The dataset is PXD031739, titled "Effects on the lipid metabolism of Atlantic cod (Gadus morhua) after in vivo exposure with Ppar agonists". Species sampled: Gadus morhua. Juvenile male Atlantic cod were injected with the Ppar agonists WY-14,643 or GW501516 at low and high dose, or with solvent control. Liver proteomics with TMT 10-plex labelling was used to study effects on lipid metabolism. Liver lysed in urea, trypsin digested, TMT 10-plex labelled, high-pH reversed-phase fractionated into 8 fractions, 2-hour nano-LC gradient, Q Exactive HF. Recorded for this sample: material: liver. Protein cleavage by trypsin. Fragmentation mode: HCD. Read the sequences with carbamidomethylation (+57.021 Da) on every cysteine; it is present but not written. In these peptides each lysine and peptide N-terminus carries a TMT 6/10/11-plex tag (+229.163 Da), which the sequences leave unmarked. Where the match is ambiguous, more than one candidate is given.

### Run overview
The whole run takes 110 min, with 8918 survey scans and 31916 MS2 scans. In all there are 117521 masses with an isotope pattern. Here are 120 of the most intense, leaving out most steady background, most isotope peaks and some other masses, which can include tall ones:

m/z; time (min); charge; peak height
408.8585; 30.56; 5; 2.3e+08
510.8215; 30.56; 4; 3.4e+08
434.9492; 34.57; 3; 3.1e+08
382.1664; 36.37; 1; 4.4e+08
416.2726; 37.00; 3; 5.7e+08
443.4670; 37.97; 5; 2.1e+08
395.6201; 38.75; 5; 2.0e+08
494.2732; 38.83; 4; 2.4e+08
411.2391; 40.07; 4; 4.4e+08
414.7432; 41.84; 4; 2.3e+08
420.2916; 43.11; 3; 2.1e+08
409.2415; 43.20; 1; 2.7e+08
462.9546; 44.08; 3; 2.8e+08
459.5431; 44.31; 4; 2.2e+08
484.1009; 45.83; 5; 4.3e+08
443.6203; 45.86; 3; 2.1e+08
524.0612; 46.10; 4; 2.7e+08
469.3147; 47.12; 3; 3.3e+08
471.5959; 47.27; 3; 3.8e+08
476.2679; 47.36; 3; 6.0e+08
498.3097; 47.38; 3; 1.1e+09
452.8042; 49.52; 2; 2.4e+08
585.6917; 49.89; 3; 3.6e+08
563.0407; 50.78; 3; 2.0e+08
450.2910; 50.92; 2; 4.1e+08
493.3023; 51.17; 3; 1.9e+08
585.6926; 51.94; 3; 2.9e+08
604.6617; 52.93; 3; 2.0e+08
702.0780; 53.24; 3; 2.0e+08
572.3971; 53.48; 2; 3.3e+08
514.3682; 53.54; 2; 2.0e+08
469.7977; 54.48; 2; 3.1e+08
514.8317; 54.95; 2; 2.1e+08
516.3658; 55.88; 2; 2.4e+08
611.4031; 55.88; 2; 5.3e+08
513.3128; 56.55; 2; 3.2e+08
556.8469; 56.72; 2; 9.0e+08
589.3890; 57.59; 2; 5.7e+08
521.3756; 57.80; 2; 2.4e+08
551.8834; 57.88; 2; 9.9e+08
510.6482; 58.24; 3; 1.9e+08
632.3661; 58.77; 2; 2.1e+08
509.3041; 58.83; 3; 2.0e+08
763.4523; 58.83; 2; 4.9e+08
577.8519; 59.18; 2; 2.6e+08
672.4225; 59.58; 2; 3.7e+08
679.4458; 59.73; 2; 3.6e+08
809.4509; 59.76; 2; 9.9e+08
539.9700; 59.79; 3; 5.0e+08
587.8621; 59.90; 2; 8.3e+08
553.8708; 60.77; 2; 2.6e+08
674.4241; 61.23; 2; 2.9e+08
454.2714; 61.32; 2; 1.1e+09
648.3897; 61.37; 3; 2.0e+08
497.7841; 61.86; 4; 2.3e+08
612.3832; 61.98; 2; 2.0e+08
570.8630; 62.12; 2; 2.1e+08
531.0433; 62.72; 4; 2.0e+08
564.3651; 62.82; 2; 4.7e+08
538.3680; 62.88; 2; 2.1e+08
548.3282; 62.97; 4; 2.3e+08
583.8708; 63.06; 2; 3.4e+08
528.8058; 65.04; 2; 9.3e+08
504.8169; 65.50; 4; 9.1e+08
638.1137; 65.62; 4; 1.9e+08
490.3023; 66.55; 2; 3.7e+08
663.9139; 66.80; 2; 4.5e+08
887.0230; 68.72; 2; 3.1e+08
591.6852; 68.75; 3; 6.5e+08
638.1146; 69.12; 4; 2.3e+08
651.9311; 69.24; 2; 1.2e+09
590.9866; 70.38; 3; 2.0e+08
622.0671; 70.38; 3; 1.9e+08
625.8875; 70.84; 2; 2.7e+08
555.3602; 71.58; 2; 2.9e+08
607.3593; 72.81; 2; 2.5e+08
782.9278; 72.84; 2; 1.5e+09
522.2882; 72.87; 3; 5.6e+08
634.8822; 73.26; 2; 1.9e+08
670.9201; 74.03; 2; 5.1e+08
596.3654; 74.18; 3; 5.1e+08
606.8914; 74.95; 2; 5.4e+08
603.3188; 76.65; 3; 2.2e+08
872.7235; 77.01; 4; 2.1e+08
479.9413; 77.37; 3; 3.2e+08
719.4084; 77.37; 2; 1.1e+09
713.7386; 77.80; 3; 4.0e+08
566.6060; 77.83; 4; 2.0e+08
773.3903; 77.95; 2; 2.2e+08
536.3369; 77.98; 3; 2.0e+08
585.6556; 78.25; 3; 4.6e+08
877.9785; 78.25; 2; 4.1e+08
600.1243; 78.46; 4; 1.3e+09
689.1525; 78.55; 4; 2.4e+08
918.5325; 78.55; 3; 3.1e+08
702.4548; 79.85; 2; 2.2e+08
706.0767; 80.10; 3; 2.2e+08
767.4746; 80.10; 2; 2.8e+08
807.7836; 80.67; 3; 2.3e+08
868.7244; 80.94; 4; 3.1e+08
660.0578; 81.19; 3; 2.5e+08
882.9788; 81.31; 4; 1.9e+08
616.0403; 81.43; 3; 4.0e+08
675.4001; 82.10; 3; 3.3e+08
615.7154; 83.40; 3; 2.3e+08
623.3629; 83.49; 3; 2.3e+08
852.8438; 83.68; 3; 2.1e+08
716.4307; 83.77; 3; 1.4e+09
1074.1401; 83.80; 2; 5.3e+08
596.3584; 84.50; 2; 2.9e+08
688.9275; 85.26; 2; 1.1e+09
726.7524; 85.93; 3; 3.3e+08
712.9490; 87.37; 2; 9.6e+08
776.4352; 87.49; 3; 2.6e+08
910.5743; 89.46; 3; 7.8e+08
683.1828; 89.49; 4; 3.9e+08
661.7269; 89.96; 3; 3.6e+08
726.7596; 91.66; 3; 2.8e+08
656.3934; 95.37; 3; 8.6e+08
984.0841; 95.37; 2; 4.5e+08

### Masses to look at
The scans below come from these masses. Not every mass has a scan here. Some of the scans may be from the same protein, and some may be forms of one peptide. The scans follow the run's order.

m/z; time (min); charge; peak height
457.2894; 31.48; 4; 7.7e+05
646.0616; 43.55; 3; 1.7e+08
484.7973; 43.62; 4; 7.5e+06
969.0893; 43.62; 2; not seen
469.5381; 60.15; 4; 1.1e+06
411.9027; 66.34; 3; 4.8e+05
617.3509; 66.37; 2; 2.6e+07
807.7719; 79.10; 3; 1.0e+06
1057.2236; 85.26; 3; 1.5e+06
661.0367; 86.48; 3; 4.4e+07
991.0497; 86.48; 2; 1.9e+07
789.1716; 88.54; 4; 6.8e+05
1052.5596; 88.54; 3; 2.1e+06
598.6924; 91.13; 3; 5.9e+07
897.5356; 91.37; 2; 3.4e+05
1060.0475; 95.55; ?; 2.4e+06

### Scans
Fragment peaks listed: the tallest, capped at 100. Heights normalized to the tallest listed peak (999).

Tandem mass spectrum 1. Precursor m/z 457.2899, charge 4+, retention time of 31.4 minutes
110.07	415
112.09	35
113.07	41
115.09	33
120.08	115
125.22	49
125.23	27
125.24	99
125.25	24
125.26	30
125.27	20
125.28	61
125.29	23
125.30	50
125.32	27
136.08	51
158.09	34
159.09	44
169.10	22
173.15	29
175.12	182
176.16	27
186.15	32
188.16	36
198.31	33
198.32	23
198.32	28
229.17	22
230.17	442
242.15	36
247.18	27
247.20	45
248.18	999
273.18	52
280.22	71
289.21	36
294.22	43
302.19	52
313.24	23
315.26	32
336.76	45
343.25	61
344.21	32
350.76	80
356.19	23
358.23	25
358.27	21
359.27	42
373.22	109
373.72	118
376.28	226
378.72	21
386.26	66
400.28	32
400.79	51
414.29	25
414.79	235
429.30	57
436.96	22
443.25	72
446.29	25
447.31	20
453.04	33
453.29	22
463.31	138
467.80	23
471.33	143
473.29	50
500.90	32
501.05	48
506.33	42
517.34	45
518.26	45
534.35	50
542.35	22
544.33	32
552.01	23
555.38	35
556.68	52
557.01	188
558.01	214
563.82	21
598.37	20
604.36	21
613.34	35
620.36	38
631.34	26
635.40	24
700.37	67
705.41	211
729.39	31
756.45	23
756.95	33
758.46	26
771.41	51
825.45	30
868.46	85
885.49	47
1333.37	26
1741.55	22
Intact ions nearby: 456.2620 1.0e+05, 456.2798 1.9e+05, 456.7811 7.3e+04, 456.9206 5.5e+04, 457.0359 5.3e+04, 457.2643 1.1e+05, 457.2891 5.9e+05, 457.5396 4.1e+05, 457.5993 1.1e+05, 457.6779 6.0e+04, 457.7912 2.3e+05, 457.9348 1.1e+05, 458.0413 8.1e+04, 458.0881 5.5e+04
Assignments: immonium R-NH3 (112.09) | y1-NH3 (158.09) | y1 (175.12) | intact tag (230.17) | b1++ (294.22) | b2++ (350.76) | y3-NH3 (356.19) | y3 (373.22) | b3++ (414.79) | y8++ (443.25) | precursor-NH3++++ (453.04) | precursor-NH3++++ isotope (453.29) | b4++ (471.33) | b6++ (555.38) | y10++ (563.82) | y5-NH3 (613.34) | y11++ (620.36) | y6-NH3 (700.37) | y7-NH3 (771.41) | y8-NH3 (868.46) | y8 (885.49)
Best hit: KIQLPASTRPTR [95%]
From: Tight junction protein 3 (tjp3, A0A8C5BRD2)

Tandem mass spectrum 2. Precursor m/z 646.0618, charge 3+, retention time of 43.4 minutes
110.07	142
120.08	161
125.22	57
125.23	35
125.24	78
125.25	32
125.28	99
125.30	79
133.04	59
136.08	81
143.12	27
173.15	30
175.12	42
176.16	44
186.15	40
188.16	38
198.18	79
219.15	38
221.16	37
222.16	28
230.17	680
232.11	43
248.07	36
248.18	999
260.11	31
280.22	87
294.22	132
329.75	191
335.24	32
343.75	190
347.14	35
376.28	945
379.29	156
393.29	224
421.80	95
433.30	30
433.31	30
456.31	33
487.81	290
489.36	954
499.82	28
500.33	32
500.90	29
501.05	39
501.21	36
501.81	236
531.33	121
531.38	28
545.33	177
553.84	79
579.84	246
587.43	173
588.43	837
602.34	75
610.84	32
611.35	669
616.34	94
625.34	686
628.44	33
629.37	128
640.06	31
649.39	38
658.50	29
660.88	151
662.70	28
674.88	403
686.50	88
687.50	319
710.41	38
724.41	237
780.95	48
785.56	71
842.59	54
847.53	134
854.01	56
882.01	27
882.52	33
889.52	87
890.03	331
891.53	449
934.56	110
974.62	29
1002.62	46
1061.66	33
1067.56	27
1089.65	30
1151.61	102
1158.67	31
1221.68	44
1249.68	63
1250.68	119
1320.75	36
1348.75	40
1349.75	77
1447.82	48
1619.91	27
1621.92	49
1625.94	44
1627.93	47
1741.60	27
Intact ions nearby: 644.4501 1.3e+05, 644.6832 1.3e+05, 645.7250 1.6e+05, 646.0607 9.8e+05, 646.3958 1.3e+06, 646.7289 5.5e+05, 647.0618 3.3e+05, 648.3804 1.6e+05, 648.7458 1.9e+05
Assignments: immonium C(cam) (133.04) | intact tag (230.17) | CV-CO internal (232.11) | CS internal (248.07) | CV internal (260.11) | b1++ (294.22) | b2-NH3++ (335.24) | b2++ (343.75) | SCV internal (347.14) | y1 (376.28) | b3++ (393.29) | b4++ (421.80) | y2 (489.36) | b5++ (501.81) | b6++ (545.33) | b1 (587.43) | y3 (588.43) | b7-H2O++ (616.34) | b7++ (625.34) | precursor-H2O+++ (640.06) | a2 (658.50) | b8++ (674.88) | b2 (686.50) | y4 (687.50) | b9++ (724.41) | b10++ (780.95) | b3 (785.56) | b4 (842.59) | y5 (847.53) | y6 (934.56) | a5 (974.62) | b5 (1002.62) | a6 (1061.66) | b6 (1089.65) | y8 (1151.61) | a7 (1221.68) | b7 (1249.68) | y9 (1250.68) | a8 (1320.75) | b8 (1348.75) | y10 (1349.75) | b9 (1447.82)
Best hit: KVVGCSCVVIK [99%]
From: 40S ribosomal protein S12 (rps12, A0A8C4ZUE8)

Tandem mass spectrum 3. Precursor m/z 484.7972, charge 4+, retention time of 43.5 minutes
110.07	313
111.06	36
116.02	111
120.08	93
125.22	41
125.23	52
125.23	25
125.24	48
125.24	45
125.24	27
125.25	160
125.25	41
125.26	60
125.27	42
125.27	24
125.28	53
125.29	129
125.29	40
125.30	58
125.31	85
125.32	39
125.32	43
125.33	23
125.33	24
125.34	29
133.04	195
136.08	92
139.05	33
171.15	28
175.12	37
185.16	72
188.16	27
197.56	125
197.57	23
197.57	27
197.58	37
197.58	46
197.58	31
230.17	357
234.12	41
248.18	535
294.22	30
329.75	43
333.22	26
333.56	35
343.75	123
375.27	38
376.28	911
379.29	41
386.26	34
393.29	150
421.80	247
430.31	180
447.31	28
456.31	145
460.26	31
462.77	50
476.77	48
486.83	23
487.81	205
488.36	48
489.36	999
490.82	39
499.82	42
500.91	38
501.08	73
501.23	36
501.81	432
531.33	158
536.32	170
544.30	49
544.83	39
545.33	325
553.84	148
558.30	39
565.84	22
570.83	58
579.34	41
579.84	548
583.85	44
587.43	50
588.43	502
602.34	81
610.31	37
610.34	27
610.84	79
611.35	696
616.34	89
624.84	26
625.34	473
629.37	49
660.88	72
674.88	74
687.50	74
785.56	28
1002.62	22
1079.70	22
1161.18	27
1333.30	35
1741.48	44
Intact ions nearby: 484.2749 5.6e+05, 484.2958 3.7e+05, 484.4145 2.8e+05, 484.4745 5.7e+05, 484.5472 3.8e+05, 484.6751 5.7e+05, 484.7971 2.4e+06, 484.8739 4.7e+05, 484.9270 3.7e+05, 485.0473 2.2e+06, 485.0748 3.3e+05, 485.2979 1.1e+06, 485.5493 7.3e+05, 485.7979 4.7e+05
Same neutral mass as scan 2, in a different charge state and at about the same time. The peaks in common include that scan's b5++, b6++, b7++, b8++, y1, y2, y3 and y4.
Assignments: immonium C(cam) (133.04) | intact tag (230.17) | b1++ (294.22) | b2++ (343.75) | y1 (376.28) | b3++ (393.29) | b4++ (421.80) | y2 (489.36) | b5++ (501.81) | b6-H2O++ (536.32) | b6++ (545.33) | b1 (587.43) | y3 (588.43) | b7-H2O++ (616.34) | b7++ (625.34) | b8++ (674.88) | y4 (687.50) | b3 (785.56) | b5 (1002.62)
Best hit: KVVGCSCVVIK [99%]
From: 40S ribosomal protein S12 (rps12, A0A8C4ZUE8)

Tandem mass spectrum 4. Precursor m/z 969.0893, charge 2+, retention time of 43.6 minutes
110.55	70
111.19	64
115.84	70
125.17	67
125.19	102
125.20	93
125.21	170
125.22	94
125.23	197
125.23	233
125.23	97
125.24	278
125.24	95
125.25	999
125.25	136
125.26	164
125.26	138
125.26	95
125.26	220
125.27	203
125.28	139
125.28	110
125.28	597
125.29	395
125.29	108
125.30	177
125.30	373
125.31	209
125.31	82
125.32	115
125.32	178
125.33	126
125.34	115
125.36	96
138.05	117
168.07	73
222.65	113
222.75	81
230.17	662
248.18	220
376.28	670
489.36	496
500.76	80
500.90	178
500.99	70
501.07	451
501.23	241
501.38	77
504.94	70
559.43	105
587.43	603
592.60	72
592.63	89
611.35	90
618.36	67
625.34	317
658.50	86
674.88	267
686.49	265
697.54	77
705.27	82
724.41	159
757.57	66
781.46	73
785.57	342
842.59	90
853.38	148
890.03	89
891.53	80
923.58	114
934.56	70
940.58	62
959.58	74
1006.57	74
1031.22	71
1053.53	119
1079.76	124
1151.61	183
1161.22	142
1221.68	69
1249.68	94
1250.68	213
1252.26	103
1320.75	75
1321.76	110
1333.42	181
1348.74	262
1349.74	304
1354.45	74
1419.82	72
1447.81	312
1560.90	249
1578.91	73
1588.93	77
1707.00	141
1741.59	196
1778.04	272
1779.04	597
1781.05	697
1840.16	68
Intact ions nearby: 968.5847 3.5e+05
Assignments: intact tag (230.17) | y1 (376.28) | y2 (489.36) | a1 (559.43) | b1 (587.43) | b7++ (625.34) | a2 (658.50) | b8++ (674.88) | b2 (686.49) | b9++ (724.41) | a3 (757.57) | b3 (785.57) | b4 (842.59) | y6 (934.56) | precursor-H2O++ (959.58) | y8 (1151.61) | a7 (1221.68) | b7 (1249.68) | y9 (1250.68) | a8 (1320.75) | a8 isotope (1321.76) | b8 (1348.74) | y10 (1349.74) | a9 (1419.82) | b9 (1447.81) | b10 (1560.90)
Best hit: KVVGCSCVVIK as its M+1 isotope [99%]
From: 40S ribosomal protein S12 (rps12, A0A8C4ZUE8)

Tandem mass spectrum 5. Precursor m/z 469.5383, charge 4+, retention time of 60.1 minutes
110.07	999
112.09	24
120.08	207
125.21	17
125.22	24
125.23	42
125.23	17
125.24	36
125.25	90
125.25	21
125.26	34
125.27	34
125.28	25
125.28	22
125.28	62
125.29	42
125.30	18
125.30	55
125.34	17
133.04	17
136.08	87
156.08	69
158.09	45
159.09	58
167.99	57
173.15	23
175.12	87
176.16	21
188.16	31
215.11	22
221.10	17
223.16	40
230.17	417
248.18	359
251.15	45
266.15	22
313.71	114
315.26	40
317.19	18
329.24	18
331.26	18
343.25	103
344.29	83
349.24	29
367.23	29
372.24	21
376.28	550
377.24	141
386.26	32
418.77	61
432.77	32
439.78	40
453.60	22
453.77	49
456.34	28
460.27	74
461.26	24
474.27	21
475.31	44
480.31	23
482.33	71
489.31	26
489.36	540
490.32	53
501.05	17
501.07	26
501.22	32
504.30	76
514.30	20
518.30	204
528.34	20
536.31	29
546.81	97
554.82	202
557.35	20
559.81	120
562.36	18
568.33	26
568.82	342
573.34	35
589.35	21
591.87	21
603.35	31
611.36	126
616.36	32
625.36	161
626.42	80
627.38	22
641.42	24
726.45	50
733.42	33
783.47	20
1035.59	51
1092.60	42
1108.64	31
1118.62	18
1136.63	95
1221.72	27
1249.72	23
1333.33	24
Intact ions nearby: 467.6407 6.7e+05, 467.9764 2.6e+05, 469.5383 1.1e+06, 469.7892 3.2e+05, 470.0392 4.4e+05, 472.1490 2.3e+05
Assignments: immonium H (110.07) | immonium R-NH3 (112.09) | immonium F (120.08) | immonium Y (136.08) | LH-CO internal (223.16) | intact tag (230.17) | LH internal (251.15) | y3++ (313.71) | a1 (315.26) | b1 (343.25) | b4++ (372.24) | y1 (376.28) | b5++ (453.77) | b2-NH3 (482.33) | y2 (489.36) | b6++ (518.30) | b7-H2O++ (559.81) | b7++ (568.82) | b8-H2O++ (616.36) | b8++ (625.36) | y3 (626.42) | b4-NH3 (726.45) | b6 (1035.59) | a7 (1108.64) | b7-H2O (1118.62) | b7 (1136.63) | a8 (1221.72) | b8 (1249.72)
Best hit: LRPFYETLHLK [99%]
From: phospholipase A2 (pla2g6, A0A8C4ZC68)

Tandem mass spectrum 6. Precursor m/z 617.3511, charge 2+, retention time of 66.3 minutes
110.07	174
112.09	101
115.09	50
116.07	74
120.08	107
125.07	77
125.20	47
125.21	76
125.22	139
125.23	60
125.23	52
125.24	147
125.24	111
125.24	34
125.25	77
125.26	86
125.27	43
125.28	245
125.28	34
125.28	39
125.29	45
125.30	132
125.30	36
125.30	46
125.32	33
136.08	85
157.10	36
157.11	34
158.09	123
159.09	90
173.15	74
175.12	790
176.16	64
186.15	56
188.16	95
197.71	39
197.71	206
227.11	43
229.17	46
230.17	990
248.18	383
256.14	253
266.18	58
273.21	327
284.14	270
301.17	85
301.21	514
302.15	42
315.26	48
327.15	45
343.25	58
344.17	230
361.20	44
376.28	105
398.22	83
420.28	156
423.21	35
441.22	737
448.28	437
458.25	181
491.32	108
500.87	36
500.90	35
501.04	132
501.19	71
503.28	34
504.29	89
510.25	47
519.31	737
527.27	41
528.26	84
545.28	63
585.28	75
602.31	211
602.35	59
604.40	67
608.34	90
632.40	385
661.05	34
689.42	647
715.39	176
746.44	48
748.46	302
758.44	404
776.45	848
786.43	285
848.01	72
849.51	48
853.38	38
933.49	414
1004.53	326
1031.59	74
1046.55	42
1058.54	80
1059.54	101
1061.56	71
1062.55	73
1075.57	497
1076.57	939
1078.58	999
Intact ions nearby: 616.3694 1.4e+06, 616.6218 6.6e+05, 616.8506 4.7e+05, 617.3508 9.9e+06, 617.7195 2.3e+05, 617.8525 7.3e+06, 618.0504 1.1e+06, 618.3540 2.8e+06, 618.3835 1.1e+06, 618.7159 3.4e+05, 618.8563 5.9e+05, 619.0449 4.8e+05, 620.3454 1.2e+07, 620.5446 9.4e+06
Assignments: immonium R-NH3 (112.09) | immonium F (120.08) | y1-H2O (157.11) | y1-NH3 (158.09) | immonium W (159.09) | y1 (175.12) | intact tag (230.17) | PW-CO internal (256.14) | a1 (273.21) | PW internal (284.14) | b1 (301.21) | y2-NH3 (344.17) | y2 (361.20) | a2 (420.28) | y3-NH3 (441.22) | b2 (448.28) | y3 (458.25) | a3 (491.32) | b3 (519.31) | y4-H2O (527.27) | y4-NH3 (528.26) | y4 (545.28) | y5-NH3 (585.28) | y5 (602.31) | a4 (604.40) | precursor-H2O++ (608.34) | b4 (632.40) | b5 (689.42) | y6 (715.39) | a6 (748.46) | b6-H2O (758.44) | b6 (776.45) | y7 (786.43) | y8 (933.49)
Best hit: AFALGSPWR [99%]
From: Aldehyde dehydrogenase 1 family, member A2 (ALDH1A2, A0A8C5C6H6)

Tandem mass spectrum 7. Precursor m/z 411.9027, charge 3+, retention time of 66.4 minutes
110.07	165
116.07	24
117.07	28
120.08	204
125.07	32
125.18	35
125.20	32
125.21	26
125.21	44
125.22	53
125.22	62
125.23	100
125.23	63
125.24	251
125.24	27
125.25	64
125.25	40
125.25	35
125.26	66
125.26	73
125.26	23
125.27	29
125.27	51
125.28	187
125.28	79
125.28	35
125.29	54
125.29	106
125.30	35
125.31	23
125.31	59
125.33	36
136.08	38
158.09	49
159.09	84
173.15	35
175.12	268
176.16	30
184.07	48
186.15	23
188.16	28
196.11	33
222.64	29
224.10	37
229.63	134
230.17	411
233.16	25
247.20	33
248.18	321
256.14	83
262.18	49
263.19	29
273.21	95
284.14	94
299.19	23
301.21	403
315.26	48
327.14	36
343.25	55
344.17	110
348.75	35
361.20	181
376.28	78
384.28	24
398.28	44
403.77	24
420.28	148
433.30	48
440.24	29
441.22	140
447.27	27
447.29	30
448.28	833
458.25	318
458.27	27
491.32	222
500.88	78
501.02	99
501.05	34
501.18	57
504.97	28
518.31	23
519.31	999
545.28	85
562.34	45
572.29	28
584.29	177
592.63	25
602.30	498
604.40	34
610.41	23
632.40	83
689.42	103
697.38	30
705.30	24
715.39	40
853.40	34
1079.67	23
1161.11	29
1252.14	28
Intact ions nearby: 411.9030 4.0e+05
The same neutral mass as scan 6, in a different charge state and at about the same time. Recurring here: scan 6's b4, b5, y1, y2, y3, y4, y5 and y6.
Assignments: immonium F (120.08) | y1-NH3 (158.09) | immonium W (159.09) | y1 (175.12) | y3++ (229.63) | intact tag (230.17) | PW-CO internal (256.14) | a1 (273.21) | PW internal (284.14) | b1 (301.21) | y2-NH3 (344.17) | y2 (361.20) | a2 (420.28) | y3-H2O (440.24) | y3-NH3 (441.22) | b2 (448.28) | y3 (458.25) | a3 (491.32) | b3 (519.31) | y4 (545.28) | y5-H2O (584.29) | y5 (602.30) | a4 (604.40) | b4 (632.40) | b5 (689.42) | y6-H2O (697.38) | y6 (715.39)
Best hit: AFALGSPWR [99%]
From: Aldehyde dehydrogenase 1 family, member A2 (ALDH1A2, A0A8C5C6H6)

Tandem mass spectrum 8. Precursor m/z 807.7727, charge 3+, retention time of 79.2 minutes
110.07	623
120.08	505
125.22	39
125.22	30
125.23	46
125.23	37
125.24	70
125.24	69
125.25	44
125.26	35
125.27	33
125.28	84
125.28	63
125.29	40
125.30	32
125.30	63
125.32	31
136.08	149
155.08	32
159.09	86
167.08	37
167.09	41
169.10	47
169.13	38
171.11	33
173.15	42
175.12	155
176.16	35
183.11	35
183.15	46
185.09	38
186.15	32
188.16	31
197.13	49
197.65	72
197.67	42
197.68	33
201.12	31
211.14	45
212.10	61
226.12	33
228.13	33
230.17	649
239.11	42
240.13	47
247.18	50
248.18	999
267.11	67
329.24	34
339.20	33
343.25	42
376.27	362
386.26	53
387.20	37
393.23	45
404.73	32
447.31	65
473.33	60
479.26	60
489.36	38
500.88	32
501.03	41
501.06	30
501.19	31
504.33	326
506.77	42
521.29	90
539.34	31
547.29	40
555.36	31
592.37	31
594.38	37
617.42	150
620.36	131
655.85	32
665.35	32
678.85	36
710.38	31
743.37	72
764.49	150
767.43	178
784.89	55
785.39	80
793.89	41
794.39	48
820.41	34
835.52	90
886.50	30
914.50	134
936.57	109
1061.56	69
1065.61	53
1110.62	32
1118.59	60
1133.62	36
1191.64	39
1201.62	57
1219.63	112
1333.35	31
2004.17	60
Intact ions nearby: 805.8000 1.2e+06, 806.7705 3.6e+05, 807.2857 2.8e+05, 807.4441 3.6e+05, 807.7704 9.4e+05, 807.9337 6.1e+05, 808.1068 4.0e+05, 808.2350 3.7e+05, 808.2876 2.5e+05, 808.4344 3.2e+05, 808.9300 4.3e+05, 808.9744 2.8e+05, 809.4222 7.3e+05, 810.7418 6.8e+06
Assignments: immonium H (110.07) | immonium F (120.08) | immonium Y (136.08) | LG internal (171.11) | QV internal (228.13) | intact tag (230.17) | TH internal (239.11) | HE internal (267.11) | y1 (376.27) | b1 (393.23) | y2 (447.31) | y3 (504.33) | b2 (521.29) | a3 (592.37) | y4 (617.42) | b3 (620.36) | b9++ (678.85) | b10++ (743.37) | y5 (764.49) | b4 (767.43) | b11-H2O++ (784.89) | b11-H2O++ isotope (785.39) | b11++ (793.89) | b11++ isotope (794.39) | b12-H2O++ (820.41) | y6 (835.52) | a5 (886.50) | b5 (914.50) | y7 (936.57) | b6 (1061.56) | y8 (1065.61) | b7 (1118.59) | a8 (1191.64) | b8-H2O (1201.62) | b8 (1219.63)
Best hit: YQVFFFGTHETAFLGAK [99%]
From: PWWP domain-containing protein (hdgf, A0A8C4ZQ54)

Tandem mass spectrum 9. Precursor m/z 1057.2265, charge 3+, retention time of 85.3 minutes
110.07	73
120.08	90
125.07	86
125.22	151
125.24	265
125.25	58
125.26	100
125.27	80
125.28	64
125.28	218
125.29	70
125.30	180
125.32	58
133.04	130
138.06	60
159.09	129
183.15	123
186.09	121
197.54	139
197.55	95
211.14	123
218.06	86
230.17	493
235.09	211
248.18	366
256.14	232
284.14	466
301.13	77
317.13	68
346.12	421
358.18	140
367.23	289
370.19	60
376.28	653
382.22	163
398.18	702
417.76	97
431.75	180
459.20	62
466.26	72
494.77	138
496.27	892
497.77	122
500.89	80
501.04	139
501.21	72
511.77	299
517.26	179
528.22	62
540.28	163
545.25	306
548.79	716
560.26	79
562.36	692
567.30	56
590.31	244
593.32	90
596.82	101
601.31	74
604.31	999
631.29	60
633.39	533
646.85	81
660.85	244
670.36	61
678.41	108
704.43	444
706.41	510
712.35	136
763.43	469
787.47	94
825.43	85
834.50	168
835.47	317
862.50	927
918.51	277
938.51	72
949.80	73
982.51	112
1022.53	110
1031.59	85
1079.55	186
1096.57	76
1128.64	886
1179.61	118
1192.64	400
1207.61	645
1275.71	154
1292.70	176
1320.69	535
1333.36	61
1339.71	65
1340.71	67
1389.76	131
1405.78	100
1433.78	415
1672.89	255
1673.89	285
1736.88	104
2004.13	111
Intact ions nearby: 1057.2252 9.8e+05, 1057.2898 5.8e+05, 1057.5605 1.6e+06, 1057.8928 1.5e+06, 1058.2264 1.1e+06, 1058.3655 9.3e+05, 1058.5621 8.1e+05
Assignments: immonium H (110.07) | immonium F (120.08) | immonium C(cam) (133.04) | immonium W (159.09) | PI-CO internal (183.15) | GQ internal (186.09) | PI internal (211.14) | CG internal (218.06) | intact tag (230.17) | PW-CO internal (256.14) | PW internal (284.14) | WN internal (301.13) | GVC internal (317.13) | CGQ internal (346.12) | PLM(ox) internal (358.18) | b1 (367.23) | y1 (376.28) | b5++ (382.22) | PWN internal (398.18) | b6++ (431.75) | CGQI internal (459.20) | b2 (496.27) | b7++ (511.77) | b8++ (540.28) | PWNF internal (545.25) | PLM(ox)MA internal (560.26) | y2 (562.36) | b3 (593.32) | y8++ (596.82) | b9++ (604.31) | PLM(ox)MAA internal (631.29) | y3 (633.39) | b10++ (660.85) | y9++ (670.36) | a4 (678.41) | y4 (704.43) | b4 (706.41) | b5 (763.43) | a6 (834.50) | y5 (835.47) | b6 (862.50) | y6-CH4SO (918.51) | y6 (982.51) | b7 (1022.53) | y7-CH4SO (1031.59) | b8 (1079.55) | y8-CH4SO (1128.64) | a9 (1179.61) | y8 (1192.64) | b9 (1207.61) | y9-CH4SO (1275.71) | a10 (1292.70) | b10 (1320.69) | y9 (1339.71) | y9 isotope (1340.71) | y10-CH4SO (1389.76) | a11 (1405.78) | b11 (1433.78) | y12-CH4SO (1672.89) | y12-CH4SO isotope (1673.89) | y12 (1736.88)
Best hit: HEPIGVCGQIIPWNFPLM(ox)MAAWK [95%]
From: Aldehyde dehydrogenase 1 family, member A2 (ALDH1A2, A0A8C5C6H6)

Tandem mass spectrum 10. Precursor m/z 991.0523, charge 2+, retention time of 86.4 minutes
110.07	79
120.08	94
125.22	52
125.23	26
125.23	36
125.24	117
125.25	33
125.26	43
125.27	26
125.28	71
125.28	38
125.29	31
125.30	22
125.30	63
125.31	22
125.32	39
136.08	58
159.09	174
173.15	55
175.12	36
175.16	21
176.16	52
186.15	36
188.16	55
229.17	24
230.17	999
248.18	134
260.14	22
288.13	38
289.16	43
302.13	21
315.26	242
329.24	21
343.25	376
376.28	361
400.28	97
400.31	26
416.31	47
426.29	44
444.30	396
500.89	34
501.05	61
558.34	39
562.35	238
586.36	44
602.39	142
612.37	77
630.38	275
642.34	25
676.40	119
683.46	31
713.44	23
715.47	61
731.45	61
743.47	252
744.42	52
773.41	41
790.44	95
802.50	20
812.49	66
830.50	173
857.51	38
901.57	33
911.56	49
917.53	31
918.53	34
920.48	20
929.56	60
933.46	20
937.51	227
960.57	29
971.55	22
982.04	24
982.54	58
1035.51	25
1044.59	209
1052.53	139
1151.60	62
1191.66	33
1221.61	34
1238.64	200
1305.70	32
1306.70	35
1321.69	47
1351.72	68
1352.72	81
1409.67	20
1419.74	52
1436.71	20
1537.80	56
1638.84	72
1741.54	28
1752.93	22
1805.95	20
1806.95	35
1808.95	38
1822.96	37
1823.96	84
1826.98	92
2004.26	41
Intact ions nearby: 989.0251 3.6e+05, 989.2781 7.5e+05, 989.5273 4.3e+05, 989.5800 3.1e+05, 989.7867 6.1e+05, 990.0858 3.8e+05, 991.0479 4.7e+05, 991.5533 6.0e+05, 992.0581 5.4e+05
Assignments: immonium F (120.08) | immonium W (159.09) | intact tag (230.17) | TW-CO internal (260.14) | TW internal (288.13) | SVD internal (302.13) | a1 (315.26) | b1 (343.25) | y1 (376.28) | a2 (416.31) | b2-H2O (426.29) | b2 (444.30) | y2 (562.35) | a3 (602.39) | b3-H2O (612.37) | b3 (630.38) | y3 (676.40) | a4 (715.47) | b4 (743.47) | y4-NH3 (773.41) | y4 (790.44) | a5 (802.50) | b5-H2O (812.49) | b5 (830.50) | a6 (901.57) | b6-H2O (911.56) | y5-NH3 (920.48) | b6 (929.56) | y5 (937.51) | precursor-H2O++ (982.04) | precursor-NH3++ (982.54) | y6-NH3 (1035.51) | b7 (1044.59) | y6 (1052.53) | y7 (1151.60) | b8 (1191.66) | y8-NH3 (1221.61) | y8 (1238.64) | b9 (1305.70) | b9 isotope (1306.70) | y9 (1351.72) | y9 isotope (1352.72) | b10 (1419.74) | y10 (1537.80) | y11 (1638.84)
Best hit: LTWLSVDFNNWK [99%]
From: Prostaglandin E synthase 3 (PTGES3, A0A8C4YV52)

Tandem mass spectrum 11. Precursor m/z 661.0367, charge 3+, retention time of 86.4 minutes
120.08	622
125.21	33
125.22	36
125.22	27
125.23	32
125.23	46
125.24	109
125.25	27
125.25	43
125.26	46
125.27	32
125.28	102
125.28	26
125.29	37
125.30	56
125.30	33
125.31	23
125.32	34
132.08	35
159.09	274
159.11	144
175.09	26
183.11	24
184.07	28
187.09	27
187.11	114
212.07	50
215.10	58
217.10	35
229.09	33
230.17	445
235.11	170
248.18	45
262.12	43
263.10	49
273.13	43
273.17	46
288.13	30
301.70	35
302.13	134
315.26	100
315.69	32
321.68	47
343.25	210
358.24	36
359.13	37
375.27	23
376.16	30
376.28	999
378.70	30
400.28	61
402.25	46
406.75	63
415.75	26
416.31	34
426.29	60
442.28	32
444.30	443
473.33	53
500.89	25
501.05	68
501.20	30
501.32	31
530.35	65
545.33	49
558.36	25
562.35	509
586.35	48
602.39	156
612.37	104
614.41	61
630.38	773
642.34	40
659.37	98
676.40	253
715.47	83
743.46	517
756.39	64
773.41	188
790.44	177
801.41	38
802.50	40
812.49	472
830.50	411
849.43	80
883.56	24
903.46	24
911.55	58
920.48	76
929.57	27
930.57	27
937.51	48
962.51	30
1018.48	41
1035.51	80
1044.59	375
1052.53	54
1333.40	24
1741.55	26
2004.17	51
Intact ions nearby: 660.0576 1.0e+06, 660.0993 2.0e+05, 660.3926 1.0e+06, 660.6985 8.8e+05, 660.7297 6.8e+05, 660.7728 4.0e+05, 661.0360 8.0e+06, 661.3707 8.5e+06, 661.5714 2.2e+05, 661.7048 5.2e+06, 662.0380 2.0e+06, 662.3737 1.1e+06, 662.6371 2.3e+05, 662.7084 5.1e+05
The same neutral mass as scan 10, in a different charge state and at about the same time. The peaks in common include that scan's b6, b7, y1, y2, y3, y4, y5 and y6.
Assignments: immonium F (120.08) | immonium W (159.09) | SV-CO internal (159.11) | SV internal (187.11) | VD internal (215.10) | NN internal (229.09) | intact tag (230.17) | DF-CO internal (235.11) | FN internal (262.12) | DF internal (263.10) | y2-NH3++ (273.17) | TW internal (288.13) | SVD internal (302.13) | a1 (315.26) | b1 (343.25) | FNN internal (376.16) | y1 (376.28) | a2 (416.31) | b2-H2O (426.29) | b2 (444.30) | y2-NH3 (545.33) | y2 (562.35) | a3 (602.39) | b3-H2O (612.37) | b3 (630.38) | y3-NH3 (659.37) | y3 (676.40) | a4 (715.47) | b4 (743.46) | y4-NH3 (773.41) | y4 (790.44) | a5 (802.50) | b5-H2O (812.49) | b5 (830.50) | b6-H2O (911.55) | y5-NH3 (920.48) | b6 (929.57) | b6 isotope (930.57) | y5 (937.51) | y6-NH3 (1035.51) | b7 (1044.59) | y6 (1052.53)
Best hit: LTWLSVDFNNWK [99%]
From: Prostaglandin E synthase 3 (PTGES3, A0A8C4YV52)

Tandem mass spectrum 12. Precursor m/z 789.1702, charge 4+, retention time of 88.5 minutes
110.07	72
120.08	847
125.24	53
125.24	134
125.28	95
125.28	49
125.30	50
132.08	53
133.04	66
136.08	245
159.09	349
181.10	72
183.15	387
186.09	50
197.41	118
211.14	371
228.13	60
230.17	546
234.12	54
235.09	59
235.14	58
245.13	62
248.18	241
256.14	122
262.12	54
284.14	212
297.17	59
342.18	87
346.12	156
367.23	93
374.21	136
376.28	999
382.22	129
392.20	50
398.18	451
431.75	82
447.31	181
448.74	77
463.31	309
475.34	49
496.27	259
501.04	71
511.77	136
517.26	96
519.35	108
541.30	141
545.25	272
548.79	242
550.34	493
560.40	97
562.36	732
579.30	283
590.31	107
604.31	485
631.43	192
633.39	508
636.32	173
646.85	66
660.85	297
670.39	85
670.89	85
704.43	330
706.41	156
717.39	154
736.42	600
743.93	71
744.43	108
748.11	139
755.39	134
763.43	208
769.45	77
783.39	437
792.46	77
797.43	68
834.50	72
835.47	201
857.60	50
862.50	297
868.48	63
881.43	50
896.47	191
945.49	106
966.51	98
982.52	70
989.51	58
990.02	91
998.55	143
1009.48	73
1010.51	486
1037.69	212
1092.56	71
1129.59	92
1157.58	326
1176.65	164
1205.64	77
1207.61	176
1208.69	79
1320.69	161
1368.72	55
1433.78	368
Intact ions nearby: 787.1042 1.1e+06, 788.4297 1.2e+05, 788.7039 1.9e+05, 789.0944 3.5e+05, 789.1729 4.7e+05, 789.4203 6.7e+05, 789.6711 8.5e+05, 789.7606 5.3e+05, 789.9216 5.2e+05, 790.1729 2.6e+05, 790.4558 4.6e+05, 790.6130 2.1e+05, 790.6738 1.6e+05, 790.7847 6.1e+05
Against scan 9, the neutral mass is about 16.01 Da lighter. Recurring here: scan 9's b10, b10++, b11, y1, y2, y3, y4 and y5. Moved by the same mass: scan 9's y6 to 966.51, y8 to 1176.65.
Assignments: immonium H (110.07) | immonium F (120.08) | immonium C(cam) (133.04) | immonium W (159.09) | intact tag (230.17) | b3++ (297.17) | PLM internal (342.18) | CGQ internal (346.12) | b1 (367.23) | y1 (376.28) | b5++ (382.22) | PWN internal (398.18) | b6++ (431.75) | b2 (496.27) | b7++ (511.77) | PWNF internal (545.25) | y2 (562.36) | b9++ (604.31) | y3 (633.39) | b10++ (660.85) | y4 (704.43) | b4 (706.41) | b11++ (717.39) | PWNFPL internal (755.39) | b5 (763.43) | a6 (834.50) | y5 (835.47) | b6 (862.50) | y6 (966.51) | b15++ (989.51) | b15++ isotope (990.02) | y8 (1176.65) | b9 (1207.61) | b10 (1320.69) | b11 (1433.78)
Best hit: HEPIGVCGQIIPWNFPLMMAAWK [99%]
From: Aldehyde dehydrogenase 1 family, member A2 (ALDH1A2, A0A8C5C6H6)

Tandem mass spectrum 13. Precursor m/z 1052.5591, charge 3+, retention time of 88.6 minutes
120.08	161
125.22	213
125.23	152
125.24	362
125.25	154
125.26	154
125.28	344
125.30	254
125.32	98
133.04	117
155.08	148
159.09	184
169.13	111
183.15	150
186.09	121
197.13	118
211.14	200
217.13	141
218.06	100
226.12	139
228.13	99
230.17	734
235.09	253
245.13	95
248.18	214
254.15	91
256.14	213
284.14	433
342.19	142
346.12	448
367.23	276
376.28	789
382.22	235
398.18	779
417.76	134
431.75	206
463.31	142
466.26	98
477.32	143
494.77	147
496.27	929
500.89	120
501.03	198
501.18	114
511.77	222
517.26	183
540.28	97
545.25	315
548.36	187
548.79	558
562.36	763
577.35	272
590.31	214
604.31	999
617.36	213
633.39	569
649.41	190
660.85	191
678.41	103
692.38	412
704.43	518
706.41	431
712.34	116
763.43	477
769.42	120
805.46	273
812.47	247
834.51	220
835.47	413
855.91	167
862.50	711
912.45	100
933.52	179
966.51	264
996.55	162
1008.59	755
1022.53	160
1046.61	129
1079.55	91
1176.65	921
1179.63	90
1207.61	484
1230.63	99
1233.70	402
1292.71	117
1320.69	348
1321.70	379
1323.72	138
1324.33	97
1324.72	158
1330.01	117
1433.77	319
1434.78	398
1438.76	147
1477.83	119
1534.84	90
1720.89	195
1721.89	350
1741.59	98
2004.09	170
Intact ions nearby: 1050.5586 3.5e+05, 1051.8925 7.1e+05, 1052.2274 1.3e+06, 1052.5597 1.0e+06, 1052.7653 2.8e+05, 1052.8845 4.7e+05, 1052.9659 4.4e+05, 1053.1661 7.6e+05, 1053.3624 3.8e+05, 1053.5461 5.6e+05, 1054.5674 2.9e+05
Assignments: immonium F (120.08) | immonium C(cam) (133.04) | immonium W (159.09) | PI-CO internal (183.15) | GQ internal (186.09) | PI internal (211.14) | FP-CO internal (217.13) | CG internal (218.06) | intact tag (230.17) | FP internal (245.13) | PW-CO internal (256.14) | PW internal (284.14) | PLM internal (342.19) | CGQ internal (346.12) | b1 (367.23) | y1 (376.28) | b5++ (382.22) | PWN internal (398.18) | b6++ (431.75) | b2 (496.27) | b7++ (511.77) | b8++ (540.28) | PWNF internal (545.25) | y2 (562.36) | b9++ (604.31) | y3 (633.39) | b10++ (660.85) | a4 (678.41) | y4 (704.43) | b4 (706.41) | b5 (763.43) | a6 (834.51) | y5 (835.47) | b6 (862.50) | y6 (966.51) | b7 (1022.53) | b8 (1079.55) | y8 (1176.65) | b9 (1207.61) | a10 (1292.71) | b10 (1320.69) | b10 isotope (1321.70) | y9 (1323.72) | y9 isotope (1324.72) | b11 (1433.77) | b11 isotope (1434.78) | y12 (1720.89) | y12 isotope (1721.89)
Best hit: HEPIGVCGQIIPWNFPLMMAAWK as its M+2 isotope [85%]; else HEPIGVCGQIIPWN(deam)FPLMMAAWK as its M+1 isotope [15%]
Deamidation and a 13C precursor both add about 1 Da.
From: Aldehyde dehydrogenase 1 family, member A2 (ALDH1A2, A0A8C5C6H6)

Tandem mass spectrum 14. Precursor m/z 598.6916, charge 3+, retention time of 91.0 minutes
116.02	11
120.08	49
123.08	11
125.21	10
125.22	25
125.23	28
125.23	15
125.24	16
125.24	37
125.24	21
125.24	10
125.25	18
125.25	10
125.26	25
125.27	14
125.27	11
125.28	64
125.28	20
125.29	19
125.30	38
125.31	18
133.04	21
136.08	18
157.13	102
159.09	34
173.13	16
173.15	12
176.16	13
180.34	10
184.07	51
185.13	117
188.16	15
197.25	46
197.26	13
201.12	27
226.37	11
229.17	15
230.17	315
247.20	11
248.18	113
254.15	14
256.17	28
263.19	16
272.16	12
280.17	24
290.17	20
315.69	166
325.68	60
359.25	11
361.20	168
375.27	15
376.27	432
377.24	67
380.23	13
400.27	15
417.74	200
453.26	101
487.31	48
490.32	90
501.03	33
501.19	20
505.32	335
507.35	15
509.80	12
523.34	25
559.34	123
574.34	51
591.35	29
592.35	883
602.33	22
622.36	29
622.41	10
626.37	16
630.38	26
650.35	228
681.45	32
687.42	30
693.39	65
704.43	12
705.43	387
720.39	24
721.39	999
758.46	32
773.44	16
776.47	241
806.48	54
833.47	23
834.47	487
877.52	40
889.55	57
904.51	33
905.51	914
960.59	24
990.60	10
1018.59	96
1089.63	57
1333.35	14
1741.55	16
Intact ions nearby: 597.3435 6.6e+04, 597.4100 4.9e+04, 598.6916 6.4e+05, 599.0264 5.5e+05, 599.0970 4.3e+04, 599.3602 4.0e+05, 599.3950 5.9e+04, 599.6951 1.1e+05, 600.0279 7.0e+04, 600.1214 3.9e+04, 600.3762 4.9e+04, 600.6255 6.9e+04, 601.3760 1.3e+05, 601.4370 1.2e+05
Assignments: immonium F (120.08) | immonium C(cam) (133.04) | AL-CO internal (157.13) | LS-CO internal (173.13) | AL internal (185.13) | LS internal (201.12) | intact tag (230.17) | ALS-H2O internal (254.15) | ALA internal (256.17) | ALS internal (272.16) | y1-NH3 (359.25) | y1 (376.27) | b1 (377.24) | y5-NH3++ (380.23) | y2-H2O (487.31) | b2 (490.32) | y2 (505.32) | y3-H2O (574.34) | y3 (592.35) | a3 (622.36) | b3 (650.35) | y4-H2O (687.42) | a4 (693.39) | y4 (705.43) | b4 (721.39) | y5-H2O (758.46) | y5 (776.47) | a5 (806.48) | b5 (834.47) | a6 (877.52) | y6 (889.55) | b6 (905.51) | y7 (960.59) | a7 (990.60) | b7 (1018.59) | b8 (1089.63)
Best hit: FLCALALALSEK [99%]
From: Hemoglobin alpha 1 (HbA1, B8XJS4) (or a close relative)

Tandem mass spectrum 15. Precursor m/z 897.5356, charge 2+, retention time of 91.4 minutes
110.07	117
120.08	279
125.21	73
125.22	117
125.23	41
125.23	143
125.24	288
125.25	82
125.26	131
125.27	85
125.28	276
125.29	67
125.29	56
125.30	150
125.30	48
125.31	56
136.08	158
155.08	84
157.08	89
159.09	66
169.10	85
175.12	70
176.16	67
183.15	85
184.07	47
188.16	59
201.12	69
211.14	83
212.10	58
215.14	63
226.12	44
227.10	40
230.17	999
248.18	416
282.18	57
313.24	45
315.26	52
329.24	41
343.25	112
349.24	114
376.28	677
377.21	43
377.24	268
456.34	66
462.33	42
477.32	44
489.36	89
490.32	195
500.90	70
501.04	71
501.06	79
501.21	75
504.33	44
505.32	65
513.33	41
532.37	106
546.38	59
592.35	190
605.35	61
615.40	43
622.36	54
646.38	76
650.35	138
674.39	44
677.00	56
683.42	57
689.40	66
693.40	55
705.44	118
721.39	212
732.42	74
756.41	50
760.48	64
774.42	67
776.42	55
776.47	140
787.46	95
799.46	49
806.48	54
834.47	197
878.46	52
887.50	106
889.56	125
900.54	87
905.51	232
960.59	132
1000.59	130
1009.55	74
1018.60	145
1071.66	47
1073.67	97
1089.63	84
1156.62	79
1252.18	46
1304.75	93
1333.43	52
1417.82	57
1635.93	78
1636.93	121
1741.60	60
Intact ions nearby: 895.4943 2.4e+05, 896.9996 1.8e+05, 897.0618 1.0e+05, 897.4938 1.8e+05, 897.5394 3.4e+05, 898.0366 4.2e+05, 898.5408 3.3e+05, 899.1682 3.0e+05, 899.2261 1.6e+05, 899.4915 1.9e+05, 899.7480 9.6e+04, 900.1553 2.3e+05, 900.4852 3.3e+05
The same neutral mass as scan 14, at another charge and at about the same time. The peaks in common include scan 14's b8, y1, y2, y3, y4, y5, y6 and y7.
Assignments: immonium F (120.08) | intact tag (230.17) | a1 (349.24) | y1 (376.28) | b1 (377.24) | a2 (462.33) | b2 (490.32) | y2 (505.32) | y3 (592.35) | a3 (622.36) | b3 (650.35) | a4 (693.40) | y4 (705.44) | b4 (721.39) | y5 (776.47) | a5 (806.48) | b5 (834.47) | b6-H2O (887.50) | y6 (889.56) | b6 (905.51) | y7 (960.59) | b7-H2O (1000.59) | b7 (1018.60) | y8 (1073.67) | b8 (1089.63) | y10 (1304.75) | y11 (1417.82)
Best hit: FLCALALALSEK [99%]
From: Hemoglobin alpha 1 (HbA1, B8XJS4) (or a close relative)

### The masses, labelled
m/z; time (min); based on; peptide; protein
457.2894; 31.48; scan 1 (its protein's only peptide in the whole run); KIQLPASTRPTR; tjp3 (rests on one peptide)
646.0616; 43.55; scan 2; KVVGCSCVVIK; rps12
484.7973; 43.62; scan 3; KVVGCSCVVIK; rps12
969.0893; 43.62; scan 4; KVVGCSCVVIK as its M+1 isotope; rps12
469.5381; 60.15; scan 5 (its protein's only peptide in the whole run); LRPFYETLHLK; pla2g6 (rests on one peptide)
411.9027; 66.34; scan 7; AFALGSPWR; ALDH1A2
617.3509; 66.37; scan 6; AFALGSPWR; ALDH1A2
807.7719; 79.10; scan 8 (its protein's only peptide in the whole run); YQVFFFGTHETAFLGAK; hdgf (rests on one peptide)
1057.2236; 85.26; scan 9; HEPIGVCGQIIPWNFPLM(ox)MAAWK; ALDH1A2
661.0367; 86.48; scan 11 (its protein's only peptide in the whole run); LTWLSVDFNNWK; PTGES3 (rests on one peptide)
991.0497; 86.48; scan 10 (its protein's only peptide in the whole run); LTWLSVDFNNWK; PTGES3 (rests on one peptide)
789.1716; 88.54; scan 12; HEPIGVCGQIIPWNFPLMMAAWK; ALDH1A2
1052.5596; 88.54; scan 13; HEPIGVCGQIIPWNFPLMMAAWK as its M+2 isotope; ALDH1A2
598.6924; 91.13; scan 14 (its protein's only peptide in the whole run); FLCALALALSEK; HbA1 (or a close relative) (rests on one peptide)
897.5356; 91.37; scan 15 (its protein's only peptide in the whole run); FLCALALALSEK; HbA1 (or a close relative) (rests on one peptide)
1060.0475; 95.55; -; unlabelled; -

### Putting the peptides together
- Scans 6, 7, 9, 12 and 13: 2 peptides of Aldehyde dehydrogenase 1 family, member A2 (ALDH1A2, A0A8C5C6H6). These scans cover residues 89-97 and 176-198 of its 540 residues.